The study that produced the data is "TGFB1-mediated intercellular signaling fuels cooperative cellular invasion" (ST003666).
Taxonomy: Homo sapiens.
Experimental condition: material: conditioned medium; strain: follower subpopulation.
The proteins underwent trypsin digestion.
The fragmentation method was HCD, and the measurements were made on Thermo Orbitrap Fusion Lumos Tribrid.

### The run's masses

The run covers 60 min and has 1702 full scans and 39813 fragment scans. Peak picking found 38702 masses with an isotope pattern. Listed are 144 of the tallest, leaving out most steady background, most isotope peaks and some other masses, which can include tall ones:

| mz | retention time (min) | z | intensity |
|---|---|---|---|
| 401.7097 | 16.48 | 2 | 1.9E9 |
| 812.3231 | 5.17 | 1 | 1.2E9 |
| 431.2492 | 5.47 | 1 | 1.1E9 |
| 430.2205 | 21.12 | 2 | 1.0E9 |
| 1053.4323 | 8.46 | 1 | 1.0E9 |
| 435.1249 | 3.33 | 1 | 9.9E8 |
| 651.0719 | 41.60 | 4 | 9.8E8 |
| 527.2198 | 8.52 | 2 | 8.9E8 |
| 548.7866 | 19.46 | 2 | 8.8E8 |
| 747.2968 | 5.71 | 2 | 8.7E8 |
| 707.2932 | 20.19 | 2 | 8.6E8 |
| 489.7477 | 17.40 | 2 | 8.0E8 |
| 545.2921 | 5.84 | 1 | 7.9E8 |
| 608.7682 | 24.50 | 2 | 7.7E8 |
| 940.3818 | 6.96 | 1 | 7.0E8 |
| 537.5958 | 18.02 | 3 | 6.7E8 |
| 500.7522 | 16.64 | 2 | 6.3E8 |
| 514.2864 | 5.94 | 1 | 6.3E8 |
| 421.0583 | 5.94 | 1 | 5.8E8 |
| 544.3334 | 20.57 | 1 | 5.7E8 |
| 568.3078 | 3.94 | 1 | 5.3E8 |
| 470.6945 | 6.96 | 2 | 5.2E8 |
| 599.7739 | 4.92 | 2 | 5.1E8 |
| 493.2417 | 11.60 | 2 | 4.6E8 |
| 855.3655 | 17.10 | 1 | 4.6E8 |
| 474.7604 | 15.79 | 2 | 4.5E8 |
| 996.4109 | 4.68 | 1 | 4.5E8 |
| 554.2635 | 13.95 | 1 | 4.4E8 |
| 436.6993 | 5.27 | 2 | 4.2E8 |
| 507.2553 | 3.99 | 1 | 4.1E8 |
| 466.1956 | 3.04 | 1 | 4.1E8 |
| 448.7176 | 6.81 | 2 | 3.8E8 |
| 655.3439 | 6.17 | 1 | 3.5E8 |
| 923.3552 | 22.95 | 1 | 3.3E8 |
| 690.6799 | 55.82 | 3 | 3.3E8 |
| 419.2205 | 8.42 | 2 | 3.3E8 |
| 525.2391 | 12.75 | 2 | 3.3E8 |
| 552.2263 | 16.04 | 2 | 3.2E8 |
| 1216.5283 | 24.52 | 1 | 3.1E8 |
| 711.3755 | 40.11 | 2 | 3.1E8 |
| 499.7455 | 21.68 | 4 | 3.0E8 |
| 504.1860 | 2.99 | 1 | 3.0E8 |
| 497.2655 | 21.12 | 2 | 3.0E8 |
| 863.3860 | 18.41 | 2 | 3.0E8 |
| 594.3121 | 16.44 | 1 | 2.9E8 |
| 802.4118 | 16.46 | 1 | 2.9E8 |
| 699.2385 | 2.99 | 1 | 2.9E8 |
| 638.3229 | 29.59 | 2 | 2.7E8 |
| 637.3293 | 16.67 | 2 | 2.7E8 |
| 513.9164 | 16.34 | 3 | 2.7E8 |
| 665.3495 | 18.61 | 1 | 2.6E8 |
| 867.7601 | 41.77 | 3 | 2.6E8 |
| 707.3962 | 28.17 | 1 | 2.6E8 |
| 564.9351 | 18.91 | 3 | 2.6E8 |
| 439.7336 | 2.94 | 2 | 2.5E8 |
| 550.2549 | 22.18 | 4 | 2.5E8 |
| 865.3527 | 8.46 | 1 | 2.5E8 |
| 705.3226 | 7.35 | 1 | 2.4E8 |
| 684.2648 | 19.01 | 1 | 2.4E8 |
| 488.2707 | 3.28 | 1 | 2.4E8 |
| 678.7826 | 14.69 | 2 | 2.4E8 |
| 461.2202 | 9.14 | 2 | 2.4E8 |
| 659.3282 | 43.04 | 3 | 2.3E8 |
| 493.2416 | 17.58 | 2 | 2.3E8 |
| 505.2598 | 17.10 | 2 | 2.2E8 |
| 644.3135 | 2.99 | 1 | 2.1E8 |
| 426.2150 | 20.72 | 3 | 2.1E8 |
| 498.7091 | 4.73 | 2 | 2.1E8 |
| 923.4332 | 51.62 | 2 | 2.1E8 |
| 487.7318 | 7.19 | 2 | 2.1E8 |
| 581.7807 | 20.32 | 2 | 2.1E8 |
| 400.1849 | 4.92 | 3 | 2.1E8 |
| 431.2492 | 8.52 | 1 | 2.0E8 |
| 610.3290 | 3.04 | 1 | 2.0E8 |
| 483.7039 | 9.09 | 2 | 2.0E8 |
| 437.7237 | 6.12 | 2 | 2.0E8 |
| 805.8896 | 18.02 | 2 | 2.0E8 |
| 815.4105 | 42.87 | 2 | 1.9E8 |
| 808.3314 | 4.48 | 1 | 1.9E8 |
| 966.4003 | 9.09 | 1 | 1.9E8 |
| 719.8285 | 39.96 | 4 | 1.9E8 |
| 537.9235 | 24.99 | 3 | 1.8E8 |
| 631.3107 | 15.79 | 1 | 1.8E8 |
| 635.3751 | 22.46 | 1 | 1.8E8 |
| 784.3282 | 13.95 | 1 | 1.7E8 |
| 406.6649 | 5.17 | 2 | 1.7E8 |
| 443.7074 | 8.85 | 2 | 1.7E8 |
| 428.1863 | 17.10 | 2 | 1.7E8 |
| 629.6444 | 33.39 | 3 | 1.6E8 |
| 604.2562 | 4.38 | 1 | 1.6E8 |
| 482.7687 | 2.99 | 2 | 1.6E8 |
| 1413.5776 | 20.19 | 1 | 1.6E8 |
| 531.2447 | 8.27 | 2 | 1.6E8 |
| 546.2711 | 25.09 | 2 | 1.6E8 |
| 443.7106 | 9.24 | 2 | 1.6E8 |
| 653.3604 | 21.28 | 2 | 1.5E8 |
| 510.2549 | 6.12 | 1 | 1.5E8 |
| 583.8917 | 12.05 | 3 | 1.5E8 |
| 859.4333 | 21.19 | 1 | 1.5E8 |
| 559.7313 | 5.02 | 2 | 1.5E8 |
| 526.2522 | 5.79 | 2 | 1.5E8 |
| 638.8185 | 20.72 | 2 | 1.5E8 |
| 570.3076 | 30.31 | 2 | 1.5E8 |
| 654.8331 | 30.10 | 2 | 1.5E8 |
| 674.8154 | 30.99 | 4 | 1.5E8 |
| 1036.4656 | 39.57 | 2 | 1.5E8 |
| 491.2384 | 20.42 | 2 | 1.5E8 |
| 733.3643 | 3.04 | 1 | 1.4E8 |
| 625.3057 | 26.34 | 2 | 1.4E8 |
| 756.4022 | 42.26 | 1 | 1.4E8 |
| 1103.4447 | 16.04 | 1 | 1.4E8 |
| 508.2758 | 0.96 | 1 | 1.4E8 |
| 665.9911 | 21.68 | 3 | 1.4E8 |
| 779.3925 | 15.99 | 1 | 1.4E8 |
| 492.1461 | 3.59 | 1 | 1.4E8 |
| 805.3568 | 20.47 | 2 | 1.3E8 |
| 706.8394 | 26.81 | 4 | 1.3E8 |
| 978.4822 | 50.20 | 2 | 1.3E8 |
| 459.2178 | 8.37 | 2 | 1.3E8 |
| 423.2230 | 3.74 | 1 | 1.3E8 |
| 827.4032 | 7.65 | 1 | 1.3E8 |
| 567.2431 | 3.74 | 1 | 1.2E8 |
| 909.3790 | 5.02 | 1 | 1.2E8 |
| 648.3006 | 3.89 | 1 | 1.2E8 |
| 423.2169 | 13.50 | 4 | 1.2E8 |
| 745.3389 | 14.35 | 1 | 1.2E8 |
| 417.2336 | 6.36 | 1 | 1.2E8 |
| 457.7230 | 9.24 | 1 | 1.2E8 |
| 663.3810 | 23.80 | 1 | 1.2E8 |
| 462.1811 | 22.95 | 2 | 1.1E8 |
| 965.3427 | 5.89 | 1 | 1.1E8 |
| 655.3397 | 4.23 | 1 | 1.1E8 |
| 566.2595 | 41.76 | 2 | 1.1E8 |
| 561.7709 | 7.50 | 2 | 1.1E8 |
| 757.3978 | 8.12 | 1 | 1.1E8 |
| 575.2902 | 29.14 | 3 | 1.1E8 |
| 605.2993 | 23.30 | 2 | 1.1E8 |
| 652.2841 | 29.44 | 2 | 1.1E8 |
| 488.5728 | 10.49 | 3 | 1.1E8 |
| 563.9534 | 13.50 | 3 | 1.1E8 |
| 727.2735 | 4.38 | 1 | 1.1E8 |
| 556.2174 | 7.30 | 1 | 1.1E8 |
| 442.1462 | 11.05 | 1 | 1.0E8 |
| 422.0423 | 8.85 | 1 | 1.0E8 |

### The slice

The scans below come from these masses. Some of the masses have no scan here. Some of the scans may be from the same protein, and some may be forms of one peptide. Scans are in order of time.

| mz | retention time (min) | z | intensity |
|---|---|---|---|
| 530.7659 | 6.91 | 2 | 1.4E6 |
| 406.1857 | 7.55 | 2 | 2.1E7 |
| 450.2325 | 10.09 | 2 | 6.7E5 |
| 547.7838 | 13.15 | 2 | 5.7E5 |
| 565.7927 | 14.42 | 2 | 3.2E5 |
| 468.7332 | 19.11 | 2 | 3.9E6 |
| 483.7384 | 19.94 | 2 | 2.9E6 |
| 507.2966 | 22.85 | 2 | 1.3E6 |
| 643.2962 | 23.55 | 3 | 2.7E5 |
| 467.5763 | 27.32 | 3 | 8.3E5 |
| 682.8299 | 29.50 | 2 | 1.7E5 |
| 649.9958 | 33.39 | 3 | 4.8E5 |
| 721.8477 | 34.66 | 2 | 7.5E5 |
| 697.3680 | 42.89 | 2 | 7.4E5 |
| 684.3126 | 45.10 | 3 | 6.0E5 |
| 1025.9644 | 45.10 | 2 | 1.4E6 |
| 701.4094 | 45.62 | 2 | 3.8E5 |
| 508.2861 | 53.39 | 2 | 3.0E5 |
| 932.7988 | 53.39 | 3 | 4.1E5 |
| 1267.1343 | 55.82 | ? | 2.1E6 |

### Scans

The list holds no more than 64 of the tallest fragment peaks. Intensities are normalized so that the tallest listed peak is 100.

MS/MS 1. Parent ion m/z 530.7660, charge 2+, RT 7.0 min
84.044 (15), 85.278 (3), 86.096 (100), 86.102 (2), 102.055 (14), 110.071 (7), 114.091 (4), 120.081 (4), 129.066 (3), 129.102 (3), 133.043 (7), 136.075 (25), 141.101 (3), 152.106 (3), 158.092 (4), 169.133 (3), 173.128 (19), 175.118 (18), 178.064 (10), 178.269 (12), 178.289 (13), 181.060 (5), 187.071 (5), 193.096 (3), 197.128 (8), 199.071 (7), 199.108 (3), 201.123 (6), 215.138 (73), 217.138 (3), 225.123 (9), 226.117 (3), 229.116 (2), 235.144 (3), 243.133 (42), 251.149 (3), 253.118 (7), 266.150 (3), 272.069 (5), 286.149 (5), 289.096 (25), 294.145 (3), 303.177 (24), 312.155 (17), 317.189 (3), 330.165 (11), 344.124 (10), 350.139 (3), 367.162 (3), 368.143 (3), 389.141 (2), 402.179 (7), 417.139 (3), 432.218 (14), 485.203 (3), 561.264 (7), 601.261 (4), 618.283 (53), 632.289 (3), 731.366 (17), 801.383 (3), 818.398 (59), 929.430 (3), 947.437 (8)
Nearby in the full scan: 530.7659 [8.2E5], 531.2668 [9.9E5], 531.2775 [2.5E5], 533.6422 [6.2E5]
Peak annotations: 84.044 imm E-18 | 86.096 imm L/I | 102.055 imm E | 158.092 y1-17 | 173.128 int(SL-28) | 175.118 y1 | 187.071 int(GE) | 201.123 int(SL) | 215.138 a2 | 225.123 b2-18 | 243.133 b2 | 286.149 y2-17 | 303.177 y2 | 312.155 b3-18 | 330.165 b3 | 432.218 y3 | 561.264 y4 | 601.261 y5-17 | 618.283 y5 | 731.366 y6 | 818.398 y7 | 929.430 y8-18 | 947.437 y8
First choice: LESLGEEQR (very strong)

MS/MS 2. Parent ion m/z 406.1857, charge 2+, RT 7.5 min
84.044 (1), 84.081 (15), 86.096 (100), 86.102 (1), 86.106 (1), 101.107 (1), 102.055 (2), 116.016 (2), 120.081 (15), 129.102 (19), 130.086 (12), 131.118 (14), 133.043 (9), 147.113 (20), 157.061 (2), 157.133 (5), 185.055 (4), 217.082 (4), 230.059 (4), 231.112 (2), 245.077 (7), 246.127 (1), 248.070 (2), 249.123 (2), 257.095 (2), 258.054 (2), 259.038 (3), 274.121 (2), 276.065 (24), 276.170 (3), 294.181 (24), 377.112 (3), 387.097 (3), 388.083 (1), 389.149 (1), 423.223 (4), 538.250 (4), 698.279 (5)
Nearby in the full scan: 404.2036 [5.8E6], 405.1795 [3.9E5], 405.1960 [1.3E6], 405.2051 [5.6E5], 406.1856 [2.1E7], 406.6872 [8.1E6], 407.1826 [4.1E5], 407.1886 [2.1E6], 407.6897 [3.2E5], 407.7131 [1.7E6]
Peak annotations: no ion series assigned
First choice: none found

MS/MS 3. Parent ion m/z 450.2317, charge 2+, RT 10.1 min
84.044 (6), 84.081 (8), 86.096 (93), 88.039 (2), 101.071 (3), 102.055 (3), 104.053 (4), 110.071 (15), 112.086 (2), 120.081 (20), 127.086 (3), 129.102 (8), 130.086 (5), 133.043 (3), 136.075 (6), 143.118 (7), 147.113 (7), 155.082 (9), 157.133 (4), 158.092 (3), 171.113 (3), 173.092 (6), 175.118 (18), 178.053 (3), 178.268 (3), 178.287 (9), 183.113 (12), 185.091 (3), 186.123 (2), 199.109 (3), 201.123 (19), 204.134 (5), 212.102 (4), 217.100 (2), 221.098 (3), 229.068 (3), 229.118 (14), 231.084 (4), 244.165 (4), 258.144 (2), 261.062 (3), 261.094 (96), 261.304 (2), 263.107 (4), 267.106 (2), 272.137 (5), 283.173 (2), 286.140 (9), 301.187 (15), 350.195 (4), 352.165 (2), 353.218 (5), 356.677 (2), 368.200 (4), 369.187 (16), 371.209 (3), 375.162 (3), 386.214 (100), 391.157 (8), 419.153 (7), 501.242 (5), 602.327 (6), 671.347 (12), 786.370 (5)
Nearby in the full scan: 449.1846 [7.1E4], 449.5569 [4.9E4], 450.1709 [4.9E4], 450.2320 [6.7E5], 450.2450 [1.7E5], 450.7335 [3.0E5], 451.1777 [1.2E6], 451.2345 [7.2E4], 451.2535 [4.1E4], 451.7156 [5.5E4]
Peak annotations: 86.096 imm L/I | 88.039 imm D | 112.086 imm R-17 | 143.118 int(GL-28) | 158.092 y1-17 | 171.113 int(GL) | 175.118 y1 | 201.123 a2 | 212.102 int(PN) | 229.118 b2 | 258.144 a3 | 272.137 y2-17 | 286.140 b3 | 369.187 y3-17 | 386.214 y3 | 501.242 y4 | 671.347 y6 | 786.370 y7
First choice: LDGLDPNR (very strong)

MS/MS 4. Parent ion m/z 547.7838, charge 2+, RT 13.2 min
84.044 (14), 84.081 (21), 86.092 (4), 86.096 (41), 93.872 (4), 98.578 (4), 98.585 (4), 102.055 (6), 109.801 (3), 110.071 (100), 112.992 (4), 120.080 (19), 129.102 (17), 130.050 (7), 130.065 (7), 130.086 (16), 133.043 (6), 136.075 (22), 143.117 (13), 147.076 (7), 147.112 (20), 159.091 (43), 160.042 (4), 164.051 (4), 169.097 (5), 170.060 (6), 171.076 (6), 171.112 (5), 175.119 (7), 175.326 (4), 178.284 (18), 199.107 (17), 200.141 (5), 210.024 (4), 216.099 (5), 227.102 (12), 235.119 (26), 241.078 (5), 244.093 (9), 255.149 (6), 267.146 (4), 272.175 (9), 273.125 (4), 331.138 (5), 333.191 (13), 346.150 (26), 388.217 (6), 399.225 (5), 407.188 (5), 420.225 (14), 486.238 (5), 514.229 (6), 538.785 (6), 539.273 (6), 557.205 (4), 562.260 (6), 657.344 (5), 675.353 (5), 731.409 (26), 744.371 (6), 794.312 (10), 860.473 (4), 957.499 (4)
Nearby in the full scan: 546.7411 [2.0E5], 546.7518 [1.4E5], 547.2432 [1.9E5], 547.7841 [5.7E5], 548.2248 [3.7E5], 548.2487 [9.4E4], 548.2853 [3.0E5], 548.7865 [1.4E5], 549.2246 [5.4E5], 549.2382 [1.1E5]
Peak annotations: 84.044 imm E-18 | 84.081 imm K-17 | 86.096 imm L/I | 102.055 imm E | 110.071 imm H | 129.102 y1-18 | 130.086 y1-17 | 147.112 y1 | 159.091 imm W | 171.112 int(PT-28) | 199.107 int(PT) | 227.102 int(PE) | 235.119 b2 | 333.191 y2 | 346.150 b3-18 | 399.225 int(PTIS) | 420.225 y3 | 538.785 prec-18^2 | 539.273 prec-17^2 | 562.260 b5 | 675.353 b6 | 731.409 y6 | 744.371 b7-18 | 957.499 y8
First choice: HPEPTISWK (very strong)

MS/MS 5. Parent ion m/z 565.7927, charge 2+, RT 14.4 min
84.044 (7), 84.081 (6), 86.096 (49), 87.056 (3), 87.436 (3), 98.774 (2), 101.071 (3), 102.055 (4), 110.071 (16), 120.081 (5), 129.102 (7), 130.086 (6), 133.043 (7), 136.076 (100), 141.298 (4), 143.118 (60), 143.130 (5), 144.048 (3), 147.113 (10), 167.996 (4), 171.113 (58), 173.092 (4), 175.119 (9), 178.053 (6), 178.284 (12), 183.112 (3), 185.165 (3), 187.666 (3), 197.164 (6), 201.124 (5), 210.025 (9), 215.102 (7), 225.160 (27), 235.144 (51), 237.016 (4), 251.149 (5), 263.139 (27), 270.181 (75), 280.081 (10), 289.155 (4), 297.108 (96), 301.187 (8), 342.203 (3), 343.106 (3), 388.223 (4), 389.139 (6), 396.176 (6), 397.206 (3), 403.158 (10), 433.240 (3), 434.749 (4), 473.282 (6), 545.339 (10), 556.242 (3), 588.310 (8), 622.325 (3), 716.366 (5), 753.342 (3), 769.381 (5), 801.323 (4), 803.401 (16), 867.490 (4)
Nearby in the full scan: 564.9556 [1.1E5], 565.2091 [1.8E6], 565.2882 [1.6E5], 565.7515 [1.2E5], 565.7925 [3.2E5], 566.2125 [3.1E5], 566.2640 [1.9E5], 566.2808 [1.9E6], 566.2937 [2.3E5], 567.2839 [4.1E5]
Peak annotations: 84.044 imm Q-17 | 86.096 imm L/I | 87.056 imm N | 101.071 imm Q | 175.119 y1 | 215.102 b2 | 397.206 b4-18 | 473.282 y4 | 588.310 y5 | 716.366 y6 | 803.401 y7
First choice: VDISQDNALR (strong)

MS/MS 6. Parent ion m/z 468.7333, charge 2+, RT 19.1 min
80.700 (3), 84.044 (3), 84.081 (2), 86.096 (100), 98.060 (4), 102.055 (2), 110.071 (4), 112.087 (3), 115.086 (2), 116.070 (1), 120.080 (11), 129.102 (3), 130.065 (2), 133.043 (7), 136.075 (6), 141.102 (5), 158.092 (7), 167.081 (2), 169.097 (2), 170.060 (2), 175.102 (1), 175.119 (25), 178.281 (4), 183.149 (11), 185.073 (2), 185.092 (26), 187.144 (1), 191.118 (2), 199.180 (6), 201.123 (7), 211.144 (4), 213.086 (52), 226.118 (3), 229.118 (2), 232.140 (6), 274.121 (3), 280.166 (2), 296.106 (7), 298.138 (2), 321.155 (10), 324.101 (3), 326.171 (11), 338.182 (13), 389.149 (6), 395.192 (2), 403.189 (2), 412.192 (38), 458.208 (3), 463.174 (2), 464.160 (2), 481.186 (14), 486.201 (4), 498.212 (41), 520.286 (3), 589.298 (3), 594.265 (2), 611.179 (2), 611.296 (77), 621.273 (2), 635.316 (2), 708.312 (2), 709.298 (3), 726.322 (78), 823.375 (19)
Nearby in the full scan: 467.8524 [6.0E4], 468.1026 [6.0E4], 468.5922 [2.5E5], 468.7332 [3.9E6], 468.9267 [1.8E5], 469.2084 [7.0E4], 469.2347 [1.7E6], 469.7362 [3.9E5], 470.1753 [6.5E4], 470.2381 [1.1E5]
Peak annotations: 86.096 imm L/I | 112.087 imm R-17 | 133.043 imm C(cam) | 136.075 imm Y | 158.092 y1-17 | 175.119 y1 | 183.149 a2 | 185.092 int(PD-28) | 201.123 int(DI-28) | 211.144 b2 | 213.086 int(PD) | 229.118 int(DI) | 274.121 int(IC[Carbamidomethyl]) | 296.106 int(C[Carbamidomethyl]Y-28) | 321.155 y2-17 | 324.101 int(C[Carbamidomethyl]Y) | 326.171 b3 | 338.182 y2 | 389.149 int(DIC[Carbamidomethyl]) | 403.189 y6-18^2 | 412.192 y6^2 | 481.186 y3-17 | 486.201 int(PDIC[Carbamidomethyl]) | 498.212 y3 | 594.265 y4-17 | 611.296 y4 | 708.312 y5-18 | 709.298 y5-17 | 726.322 y5 | 823.375 y6
First choice: LPDIC[Carbamidomethyl]YR (very strong)

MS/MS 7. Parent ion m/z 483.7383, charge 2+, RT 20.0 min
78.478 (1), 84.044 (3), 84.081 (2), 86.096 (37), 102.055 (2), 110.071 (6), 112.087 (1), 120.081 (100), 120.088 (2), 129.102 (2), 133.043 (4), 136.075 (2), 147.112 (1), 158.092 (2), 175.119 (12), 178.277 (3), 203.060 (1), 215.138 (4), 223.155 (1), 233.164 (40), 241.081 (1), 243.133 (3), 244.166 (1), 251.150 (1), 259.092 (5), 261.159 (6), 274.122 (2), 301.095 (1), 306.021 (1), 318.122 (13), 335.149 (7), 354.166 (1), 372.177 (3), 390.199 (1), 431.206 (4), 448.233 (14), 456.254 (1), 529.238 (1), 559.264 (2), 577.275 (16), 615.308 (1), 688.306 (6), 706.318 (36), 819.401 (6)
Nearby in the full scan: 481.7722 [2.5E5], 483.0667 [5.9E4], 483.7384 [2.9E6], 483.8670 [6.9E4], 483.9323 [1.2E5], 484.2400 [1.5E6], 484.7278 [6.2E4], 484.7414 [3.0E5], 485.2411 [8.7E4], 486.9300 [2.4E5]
Peak annotations: 84.044 imm E-18 | 86.096 imm L/I | 102.055 imm E | 112.087 imm R-17 | 120.081 imm F | 133.043 imm C(cam) | 158.092 y1-17 | 175.119 y1 | 215.138 int(LE-28) | 233.164 a2 | 241.081 int(EE-18) | 243.133 int(LE) | 259.092 int(EE) | 261.159 b2 | 274.122 int(LC[Carbamidomethyl]) | 318.122 y2-17 | 335.149 y2 | 354.166 int(LEE-18) | 372.177 int(LEE) | 390.199 b3 | 431.206 y3-17 | 448.233 y3 | 559.264 y4-18 | 577.275 y4 | 688.306 y5-18 | 706.318 y5 | 819.401 y6
First choice: FLEELC[Carbamidomethyl]R (very strong)

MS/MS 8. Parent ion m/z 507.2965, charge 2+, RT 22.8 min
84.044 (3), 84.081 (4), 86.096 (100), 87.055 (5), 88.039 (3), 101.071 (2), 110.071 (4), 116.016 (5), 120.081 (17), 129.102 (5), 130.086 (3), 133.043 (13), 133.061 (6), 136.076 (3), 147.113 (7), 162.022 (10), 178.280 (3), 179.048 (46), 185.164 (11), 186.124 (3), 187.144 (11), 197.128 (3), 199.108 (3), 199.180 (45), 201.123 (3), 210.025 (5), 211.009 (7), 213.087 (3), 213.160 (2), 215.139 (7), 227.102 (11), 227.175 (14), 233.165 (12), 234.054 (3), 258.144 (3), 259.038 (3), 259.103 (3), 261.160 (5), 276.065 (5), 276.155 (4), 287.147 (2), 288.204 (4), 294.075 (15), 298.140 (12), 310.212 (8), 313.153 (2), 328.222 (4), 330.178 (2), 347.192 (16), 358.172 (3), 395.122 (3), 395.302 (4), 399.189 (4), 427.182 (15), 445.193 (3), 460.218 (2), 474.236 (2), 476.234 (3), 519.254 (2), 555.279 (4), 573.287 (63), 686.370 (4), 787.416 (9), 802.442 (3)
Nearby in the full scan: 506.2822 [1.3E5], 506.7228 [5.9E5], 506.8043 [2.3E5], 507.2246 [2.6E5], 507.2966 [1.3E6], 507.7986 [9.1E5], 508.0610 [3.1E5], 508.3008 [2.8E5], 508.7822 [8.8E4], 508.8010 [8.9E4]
Peak annotations: 84.044 imm E-18 | 84.081 imm K-17 | 86.096 imm L/I | 129.102 y1-18 | 130.086 y1-17 | 147.113 y1 | 187.144 int(LT-28) | 197.128 int(LT-18) | 199.108 int(PE-28) | 199.180 a2 | 215.139 int(LT) | 227.102 int(PE) | 227.175 b2 | 258.144 y2-18 | 276.155 y2 | 287.147 y5^2 | 298.140 int(PEA) | 310.212 b3-18 | 328.222 b3 | 347.192 y3 | 427.182 int(PEAE) | 476.234 y4 | 555.279 y5-18 | 573.287 y5 | 686.370 y6 | 787.416 y7
First choice: LLTIPEAEK (very strong)

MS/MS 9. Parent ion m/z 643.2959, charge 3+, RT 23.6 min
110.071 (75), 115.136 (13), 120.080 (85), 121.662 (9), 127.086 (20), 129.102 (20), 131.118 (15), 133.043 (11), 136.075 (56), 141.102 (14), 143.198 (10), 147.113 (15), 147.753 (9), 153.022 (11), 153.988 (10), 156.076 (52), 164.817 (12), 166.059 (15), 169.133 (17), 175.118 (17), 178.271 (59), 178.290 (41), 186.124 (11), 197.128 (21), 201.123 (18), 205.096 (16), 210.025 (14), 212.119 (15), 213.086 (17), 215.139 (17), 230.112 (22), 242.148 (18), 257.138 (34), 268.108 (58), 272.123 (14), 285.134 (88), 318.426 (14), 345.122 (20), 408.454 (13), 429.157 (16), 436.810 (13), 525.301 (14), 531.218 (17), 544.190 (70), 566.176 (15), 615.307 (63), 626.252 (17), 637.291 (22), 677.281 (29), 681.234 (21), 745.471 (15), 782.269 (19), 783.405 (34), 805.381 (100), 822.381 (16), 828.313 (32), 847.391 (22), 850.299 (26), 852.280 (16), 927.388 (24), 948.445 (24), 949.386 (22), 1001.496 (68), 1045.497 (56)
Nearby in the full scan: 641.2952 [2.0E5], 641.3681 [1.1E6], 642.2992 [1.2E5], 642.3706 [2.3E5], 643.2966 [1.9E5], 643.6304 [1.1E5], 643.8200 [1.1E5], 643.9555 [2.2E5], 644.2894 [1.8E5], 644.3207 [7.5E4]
Peak annotations: 110.071 imm H | 120.080 imm F | 129.102 y1-18 | 147.113 y1 | 257.138 a2 | 285.134 b2 | 429.157 int(PDTD) | 531.218 int(PAPAGD[Cation:Na]) | 544.190 int(PDTDD) | 637.291 y6 | 805.381 y8 | 822.381 y16^2 | 828.313 b7 | 927.388 b8 | 1001.496 y10
First choice: FHPDTDDVPVPAPAGDQK + a sodium ion in place of a proton (+21.982 Da) (site open) (weak)

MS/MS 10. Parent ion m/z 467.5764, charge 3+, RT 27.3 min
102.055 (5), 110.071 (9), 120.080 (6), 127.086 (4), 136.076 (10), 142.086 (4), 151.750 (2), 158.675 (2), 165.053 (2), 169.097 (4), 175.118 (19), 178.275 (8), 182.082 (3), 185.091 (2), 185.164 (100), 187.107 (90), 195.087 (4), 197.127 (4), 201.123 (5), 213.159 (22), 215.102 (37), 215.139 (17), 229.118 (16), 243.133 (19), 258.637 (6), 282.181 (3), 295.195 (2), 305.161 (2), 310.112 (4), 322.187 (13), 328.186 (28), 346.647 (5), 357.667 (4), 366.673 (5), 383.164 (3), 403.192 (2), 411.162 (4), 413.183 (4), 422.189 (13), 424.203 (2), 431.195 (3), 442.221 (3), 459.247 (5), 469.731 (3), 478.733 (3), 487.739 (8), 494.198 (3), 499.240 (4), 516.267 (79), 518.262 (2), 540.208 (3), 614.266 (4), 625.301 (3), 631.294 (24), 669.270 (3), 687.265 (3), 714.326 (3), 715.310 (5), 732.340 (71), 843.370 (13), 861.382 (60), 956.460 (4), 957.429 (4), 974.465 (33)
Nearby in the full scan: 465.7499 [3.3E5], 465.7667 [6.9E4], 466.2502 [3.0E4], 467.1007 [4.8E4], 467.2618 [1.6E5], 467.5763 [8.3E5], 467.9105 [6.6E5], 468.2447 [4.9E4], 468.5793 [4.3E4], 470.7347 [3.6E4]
Peak annotations: 102.055 imm E | 110.071 imm H | 120.080 imm F | 175.118 y1 | 185.164 a2 | 187.107 int(DV-28) | 195.087 int(GH) | 201.123 int(ID-28) | 213.159 b2 | 215.102 int(DV) | 215.139 int(LE-28) | 229.118 int(ID) | 243.133 int(LE) | 258.637 y4^2 | 305.161 y2-17 | 310.112 int(DGH) | 322.187 y2 | 328.186 b3 | 357.667 y6-18^2 | 366.673 y6^2 | 411.162 int(TDGH) | 422.189 y7-18^2 | 431.195 y7^2 | 442.221 y3-17 | 459.247 y3 | 478.733 y8-18^2 | 487.739 y8^2 | 499.240 y4-17 | 516.267 y4 | 614.266 y5-17 | 631.294 y5 | 714.326 y6-18 | 715.310 y6-17 | 732.340 y6 | 843.370 y7-18 | 861.382 y7 | 956.460 y8-18 | 974.465 y8
First choice: VIDVLETDGHFR (very strong)

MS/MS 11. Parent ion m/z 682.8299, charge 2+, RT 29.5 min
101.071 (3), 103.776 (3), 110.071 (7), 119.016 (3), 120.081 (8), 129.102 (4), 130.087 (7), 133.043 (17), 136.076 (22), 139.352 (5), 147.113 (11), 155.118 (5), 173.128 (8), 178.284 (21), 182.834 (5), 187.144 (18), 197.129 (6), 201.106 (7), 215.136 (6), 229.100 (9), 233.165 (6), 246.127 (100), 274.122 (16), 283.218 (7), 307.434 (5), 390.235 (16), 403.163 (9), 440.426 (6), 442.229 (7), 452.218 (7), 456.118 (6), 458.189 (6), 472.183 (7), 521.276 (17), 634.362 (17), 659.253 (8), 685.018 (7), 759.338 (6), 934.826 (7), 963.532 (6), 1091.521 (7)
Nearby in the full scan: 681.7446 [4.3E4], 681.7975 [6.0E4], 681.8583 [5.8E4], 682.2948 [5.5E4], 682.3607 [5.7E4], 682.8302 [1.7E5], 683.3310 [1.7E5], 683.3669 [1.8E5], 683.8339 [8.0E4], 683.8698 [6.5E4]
Peak annotations: 129.102 y1-18 | 130.087 y1-17 | 133.043 a1 | 147.113 y1 | 246.127 a2 | 274.122 b2 | 390.235 y4 | 403.163 b3 | 442.229 int(DNVL) | 458.189 int(EDNV) | 521.276 y5 | 634.362 y6
First choice: C[Carbamidomethyl]LEDNVLMSGVK (very strong)

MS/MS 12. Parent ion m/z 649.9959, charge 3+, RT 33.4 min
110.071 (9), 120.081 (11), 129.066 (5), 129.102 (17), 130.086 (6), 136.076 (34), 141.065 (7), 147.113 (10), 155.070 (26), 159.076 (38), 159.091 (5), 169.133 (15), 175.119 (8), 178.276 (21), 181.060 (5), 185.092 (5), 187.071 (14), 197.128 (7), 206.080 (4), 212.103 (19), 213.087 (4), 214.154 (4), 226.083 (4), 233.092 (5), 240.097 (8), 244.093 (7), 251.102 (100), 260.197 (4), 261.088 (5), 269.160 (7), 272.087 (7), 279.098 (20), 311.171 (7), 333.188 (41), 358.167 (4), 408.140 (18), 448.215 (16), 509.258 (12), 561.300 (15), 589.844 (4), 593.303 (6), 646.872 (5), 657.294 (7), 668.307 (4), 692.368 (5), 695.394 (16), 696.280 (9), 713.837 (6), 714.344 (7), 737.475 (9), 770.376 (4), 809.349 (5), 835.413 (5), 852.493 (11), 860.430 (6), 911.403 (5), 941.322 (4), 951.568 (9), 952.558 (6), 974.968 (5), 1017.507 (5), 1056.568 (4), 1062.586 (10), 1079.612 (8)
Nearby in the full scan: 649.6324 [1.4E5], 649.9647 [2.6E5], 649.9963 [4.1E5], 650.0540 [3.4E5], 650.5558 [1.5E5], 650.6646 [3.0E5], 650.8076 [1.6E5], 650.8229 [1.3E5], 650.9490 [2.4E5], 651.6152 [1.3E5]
Peak annotations: 110.071 imm H | 129.102 y1-18 | 130.086 y1-17 | 147.113 y1 | 159.076 a2 | 187.071 b2 | 260.197 y2 | 311.171 int(PNV) | 589.844 y10^2 | 646.872 y11^2 | 695.394 y12^2 | 737.475 y6 | 852.493 y7 | 951.568 y8 | 1062.586 y9-17 | 1079.612 y9
First choice: DAEQDPNVQVDHLNLLK (very strong)

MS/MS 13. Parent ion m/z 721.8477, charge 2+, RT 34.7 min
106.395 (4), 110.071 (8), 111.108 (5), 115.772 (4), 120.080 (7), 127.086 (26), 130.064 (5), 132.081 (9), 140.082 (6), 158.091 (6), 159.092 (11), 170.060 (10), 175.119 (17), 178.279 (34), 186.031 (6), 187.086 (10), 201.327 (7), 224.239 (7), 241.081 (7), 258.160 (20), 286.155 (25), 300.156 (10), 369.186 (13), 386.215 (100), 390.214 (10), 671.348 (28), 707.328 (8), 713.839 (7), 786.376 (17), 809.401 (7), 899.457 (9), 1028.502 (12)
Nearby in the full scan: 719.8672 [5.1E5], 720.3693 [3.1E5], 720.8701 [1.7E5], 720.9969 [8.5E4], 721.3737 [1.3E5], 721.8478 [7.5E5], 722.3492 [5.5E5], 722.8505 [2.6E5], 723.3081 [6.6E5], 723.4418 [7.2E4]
Relative to scan 3, this peptide measures about 543.23 Da heavier. Shared peaks include scan 3's y1, y3, y6 and y7.
Peak annotations: 158.091 y1-17 | 159.092 imm W | 175.119 y1 | 258.160 a2 | 286.155 b2 | 369.186 y3-17 | 386.215 y3 | 671.348 y6 | 786.376 y7 | 899.457 y8 | 1028.502 y9
First choice: VWEELDGLDPNR (very strong)

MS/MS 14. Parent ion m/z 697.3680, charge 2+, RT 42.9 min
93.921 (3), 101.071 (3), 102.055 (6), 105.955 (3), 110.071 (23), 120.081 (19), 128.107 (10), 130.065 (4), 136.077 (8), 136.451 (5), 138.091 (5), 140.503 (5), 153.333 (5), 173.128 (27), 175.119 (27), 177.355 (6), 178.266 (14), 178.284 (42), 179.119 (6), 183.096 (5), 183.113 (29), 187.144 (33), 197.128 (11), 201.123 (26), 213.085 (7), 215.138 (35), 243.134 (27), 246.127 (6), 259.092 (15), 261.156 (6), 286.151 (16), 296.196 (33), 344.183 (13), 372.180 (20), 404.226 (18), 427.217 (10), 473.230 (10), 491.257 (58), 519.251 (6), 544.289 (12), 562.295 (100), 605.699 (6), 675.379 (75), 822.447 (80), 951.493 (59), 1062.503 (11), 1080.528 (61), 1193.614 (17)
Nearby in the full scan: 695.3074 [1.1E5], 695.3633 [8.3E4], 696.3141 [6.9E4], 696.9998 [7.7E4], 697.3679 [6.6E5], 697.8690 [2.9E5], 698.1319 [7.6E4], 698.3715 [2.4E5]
Peak annotations: 101.071 imm Q | 102.055 imm E | 120.081 imm F | 173.128 a2 | 175.119 y1 | 183.113 b2-18 | 187.144 int(TL-28) | 197.128 int(TL-18) | 201.123 b2 | 215.138 int(TL) | 243.134 int(LE) | 259.092 int(EE) | 286.151 y2-17 | 296.196 b3-18 | 344.183 int(TLE) | 372.180 int(LEE) | 404.226 y3 | 491.257 y4 | 544.289 y5-18 | 562.295 y5 | 675.379 y6 | 822.447 y7 | 951.493 y8 | 1080.528 y9 | 1193.614 y10
First choice: VTLEEFLASTQR (very strong)

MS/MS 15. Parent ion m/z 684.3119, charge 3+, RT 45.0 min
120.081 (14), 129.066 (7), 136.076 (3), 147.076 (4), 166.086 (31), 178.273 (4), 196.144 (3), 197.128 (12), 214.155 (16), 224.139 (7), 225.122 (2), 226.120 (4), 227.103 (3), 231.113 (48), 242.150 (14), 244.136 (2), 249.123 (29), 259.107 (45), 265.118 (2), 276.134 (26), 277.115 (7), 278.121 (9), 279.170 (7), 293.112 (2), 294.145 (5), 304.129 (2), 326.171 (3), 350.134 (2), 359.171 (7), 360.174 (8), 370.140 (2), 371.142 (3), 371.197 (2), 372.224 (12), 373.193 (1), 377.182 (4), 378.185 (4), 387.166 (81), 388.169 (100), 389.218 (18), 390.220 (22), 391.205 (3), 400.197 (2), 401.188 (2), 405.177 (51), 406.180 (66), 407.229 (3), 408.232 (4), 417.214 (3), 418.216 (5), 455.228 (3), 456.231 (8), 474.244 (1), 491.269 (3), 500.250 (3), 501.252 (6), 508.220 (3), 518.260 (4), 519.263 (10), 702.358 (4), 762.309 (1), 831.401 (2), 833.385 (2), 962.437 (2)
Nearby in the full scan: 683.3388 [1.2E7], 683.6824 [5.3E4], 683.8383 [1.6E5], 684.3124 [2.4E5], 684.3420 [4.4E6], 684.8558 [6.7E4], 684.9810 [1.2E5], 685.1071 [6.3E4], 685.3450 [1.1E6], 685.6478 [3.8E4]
Peak annotations: 136.076 imm Y | 265.118 a2 | 293.112 b2 | 350.134 b3 | 372.224 y3 | 702.358 y6 | 762.309 b6 | 831.401 y7 | 962.437 y8
First choice: YEGWPEVVEMEGC[Carbamidomethyl]IPQK (strong)

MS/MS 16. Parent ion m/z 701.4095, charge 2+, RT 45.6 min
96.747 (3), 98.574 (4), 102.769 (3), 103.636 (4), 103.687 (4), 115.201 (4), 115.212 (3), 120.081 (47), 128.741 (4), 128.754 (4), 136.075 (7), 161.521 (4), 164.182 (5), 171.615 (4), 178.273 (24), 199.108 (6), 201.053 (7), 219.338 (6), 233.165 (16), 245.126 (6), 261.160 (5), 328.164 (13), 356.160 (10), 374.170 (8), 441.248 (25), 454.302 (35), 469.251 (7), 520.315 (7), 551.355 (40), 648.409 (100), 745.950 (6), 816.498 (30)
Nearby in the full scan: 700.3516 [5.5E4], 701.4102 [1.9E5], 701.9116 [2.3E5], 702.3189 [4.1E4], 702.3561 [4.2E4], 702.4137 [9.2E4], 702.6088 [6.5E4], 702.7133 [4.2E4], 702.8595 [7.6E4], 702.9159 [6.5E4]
Peak annotations: 120.081 imm F | 199.108 a2 | 233.165 int(FL-28) | 245.126 int(PF) | 261.160 int(FL) | 356.160 b3-18 | 374.170 b3 | 454.302 y4 | 551.355 y5 | 648.409 y6 | 816.498 y8
First choice: EPFLVPAPPPPLK (strong)

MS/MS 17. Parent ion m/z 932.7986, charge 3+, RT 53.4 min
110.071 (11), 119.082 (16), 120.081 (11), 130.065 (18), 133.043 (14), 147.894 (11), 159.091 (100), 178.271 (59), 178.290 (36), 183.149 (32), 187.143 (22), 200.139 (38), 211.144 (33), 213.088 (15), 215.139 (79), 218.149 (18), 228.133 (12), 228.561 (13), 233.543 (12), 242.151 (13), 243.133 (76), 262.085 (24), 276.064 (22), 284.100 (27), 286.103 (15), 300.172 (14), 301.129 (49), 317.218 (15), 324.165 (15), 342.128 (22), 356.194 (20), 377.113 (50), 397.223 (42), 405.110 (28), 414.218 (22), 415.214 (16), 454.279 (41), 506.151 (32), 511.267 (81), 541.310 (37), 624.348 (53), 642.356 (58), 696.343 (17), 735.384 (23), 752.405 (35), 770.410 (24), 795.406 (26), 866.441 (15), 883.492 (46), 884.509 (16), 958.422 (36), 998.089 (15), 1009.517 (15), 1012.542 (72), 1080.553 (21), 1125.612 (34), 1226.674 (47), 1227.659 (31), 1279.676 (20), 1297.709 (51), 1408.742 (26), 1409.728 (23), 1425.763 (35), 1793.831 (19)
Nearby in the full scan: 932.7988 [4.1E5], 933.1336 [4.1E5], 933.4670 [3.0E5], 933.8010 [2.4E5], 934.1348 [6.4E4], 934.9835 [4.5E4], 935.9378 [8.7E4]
Peak annotations: 110.071 imm H | 133.043 imm C(cam) | 159.091 imm W | 183.149 int(PL-28) | 200.139 y2-18 | 211.144 int(PL) | 215.139 a2 | 218.149 y2 | 228.133 int(NI) | 242.151 int(IQ) | 243.133 b2 | 262.085 int(TC[Carbamidomethyl]) | 276.064 int(C[Carbamidomethyl]D) | 300.172 int(LW) | 301.129 int(WN) | 317.218 y3 | 324.165 int(SHV) | 342.128 int(DEP) | 356.194 int(NIQ) | 377.113 int(TC[Carbamidomethyl]D) | 397.223 int(PLW) | 405.110 int(C[Carbamidomethyl]DE) | 454.279 y4 | 506.151 int(ETC[Carbamidomethyl]D) | 511.267 int(PLWN) | 541.310 y5 | 624.348 y6-18 | 642.356 y6 | 752.405 y7-18 | 770.410 y7 | 883.492 y8 | 958.422 b8 | 1012.542 y9 | 1226.674 y11 | 1297.709 y12 | 1408.742 y13-17 | 1425.763 y13
First choice: LETC[Carbamidomethyl]DEPLWNIQATIELQTSHVAK (very strong)

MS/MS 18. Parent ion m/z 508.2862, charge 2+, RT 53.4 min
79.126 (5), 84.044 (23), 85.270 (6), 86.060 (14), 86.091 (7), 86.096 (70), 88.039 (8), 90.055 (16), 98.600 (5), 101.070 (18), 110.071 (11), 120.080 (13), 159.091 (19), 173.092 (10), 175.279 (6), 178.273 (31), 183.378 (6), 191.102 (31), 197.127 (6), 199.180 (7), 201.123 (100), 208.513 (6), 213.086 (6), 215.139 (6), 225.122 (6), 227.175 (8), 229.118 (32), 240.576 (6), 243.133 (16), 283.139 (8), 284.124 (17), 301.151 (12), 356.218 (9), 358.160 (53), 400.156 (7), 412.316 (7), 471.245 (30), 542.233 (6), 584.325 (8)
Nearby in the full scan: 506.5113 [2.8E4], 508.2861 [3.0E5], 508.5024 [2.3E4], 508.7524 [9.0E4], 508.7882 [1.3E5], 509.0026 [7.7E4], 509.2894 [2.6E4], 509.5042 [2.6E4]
Peak annotations: 84.044 imm E-18 | 86.096 imm L/I | 88.039 a1 | 90.055 y1 | 101.070 imm Q | 173.092 y2-18 | 191.102 y2 | 199.180 int(LL-28) | 201.123 a2 | 215.139 int(LE-28) | 225.122 int(LE-18) | 227.175 int(LL) | 229.118 b2 | 243.133 int(LE) | 301.151 y3-18 | 356.218 int(LEL) | 358.160 b3 | 471.245 b4 | 584.325 b5
First choice: DLELLIQTA (very strong)

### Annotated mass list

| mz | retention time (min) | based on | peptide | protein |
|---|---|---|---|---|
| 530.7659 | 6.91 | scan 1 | LESLGEEQR | NUCB1 |
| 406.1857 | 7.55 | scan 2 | unlabelled | - |
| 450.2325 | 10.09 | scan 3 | LDGLDPNR | NUCB1 |
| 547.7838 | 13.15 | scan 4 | HPEPTISWK | ROBO1 |
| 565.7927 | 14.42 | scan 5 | VDISQDNALR | SH3BGRL3 |
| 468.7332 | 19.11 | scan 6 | LPDIC[Carbamidomethyl]YR | CNBP |
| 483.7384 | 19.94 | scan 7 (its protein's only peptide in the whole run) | FLEELC[Carbamidomethyl]R | KCNK18 (rests on one peptide) |
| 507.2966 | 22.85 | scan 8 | LLTIPEAEK | CAND1 |
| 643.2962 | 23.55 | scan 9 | FHPDTDDVPVPAPAGDQK and a sodium ion in place of a proton (+21.982 Da), position not fixed by the fragments (only a guess) | NUCB1, if the peptide is right |
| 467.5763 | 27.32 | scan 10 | VIDVLETDGHFR | NUCB1 |
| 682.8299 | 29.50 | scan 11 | C[Carbamidomethyl]LEDNVLMSGVK | FAM3C |
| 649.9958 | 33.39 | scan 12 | DAEQDPNVQVDHLNLLK | NUCB1 |
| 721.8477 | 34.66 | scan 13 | VWEELDGLDPNR | NUCB1 |
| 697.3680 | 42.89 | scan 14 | VTLEEFLASTQR | NUCB1 |
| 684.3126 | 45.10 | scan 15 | YEGWPEVVEMEGC[Carbamidomethyl]IPQK | FAM3C |
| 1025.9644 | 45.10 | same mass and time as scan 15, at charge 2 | YEGWPEVVEMEGC[Carbamidomethyl]IPQK | FAM3C |
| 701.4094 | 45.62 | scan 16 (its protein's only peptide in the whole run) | EPFLVPAPPPPLK | MEPCE (rests on one peptide) |
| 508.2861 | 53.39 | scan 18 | DLELLIQTA | NUCB1 |
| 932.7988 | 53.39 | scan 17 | LETC[Carbamidomethyl]DEPLWNIQATIELQTSHVAK | CLSTN3 |
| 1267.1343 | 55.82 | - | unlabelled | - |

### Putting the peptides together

- Scans 1, 3, 10, 12, 13, 14 and 18: 7 peptides of Nucleobindin-1 (NUCB1, Q02818). These scans cover residues 58-69, 120-136, 153-161, 191-199, 231-242 and 312-323 of its 461 residues. Scan 9 may belong here too.
- Scans 11 and 15: 2 peptides of Protein FAM3C (FAM3C, Q92520). These scans cover residues 86-97 and 209-225 of its 227 residues.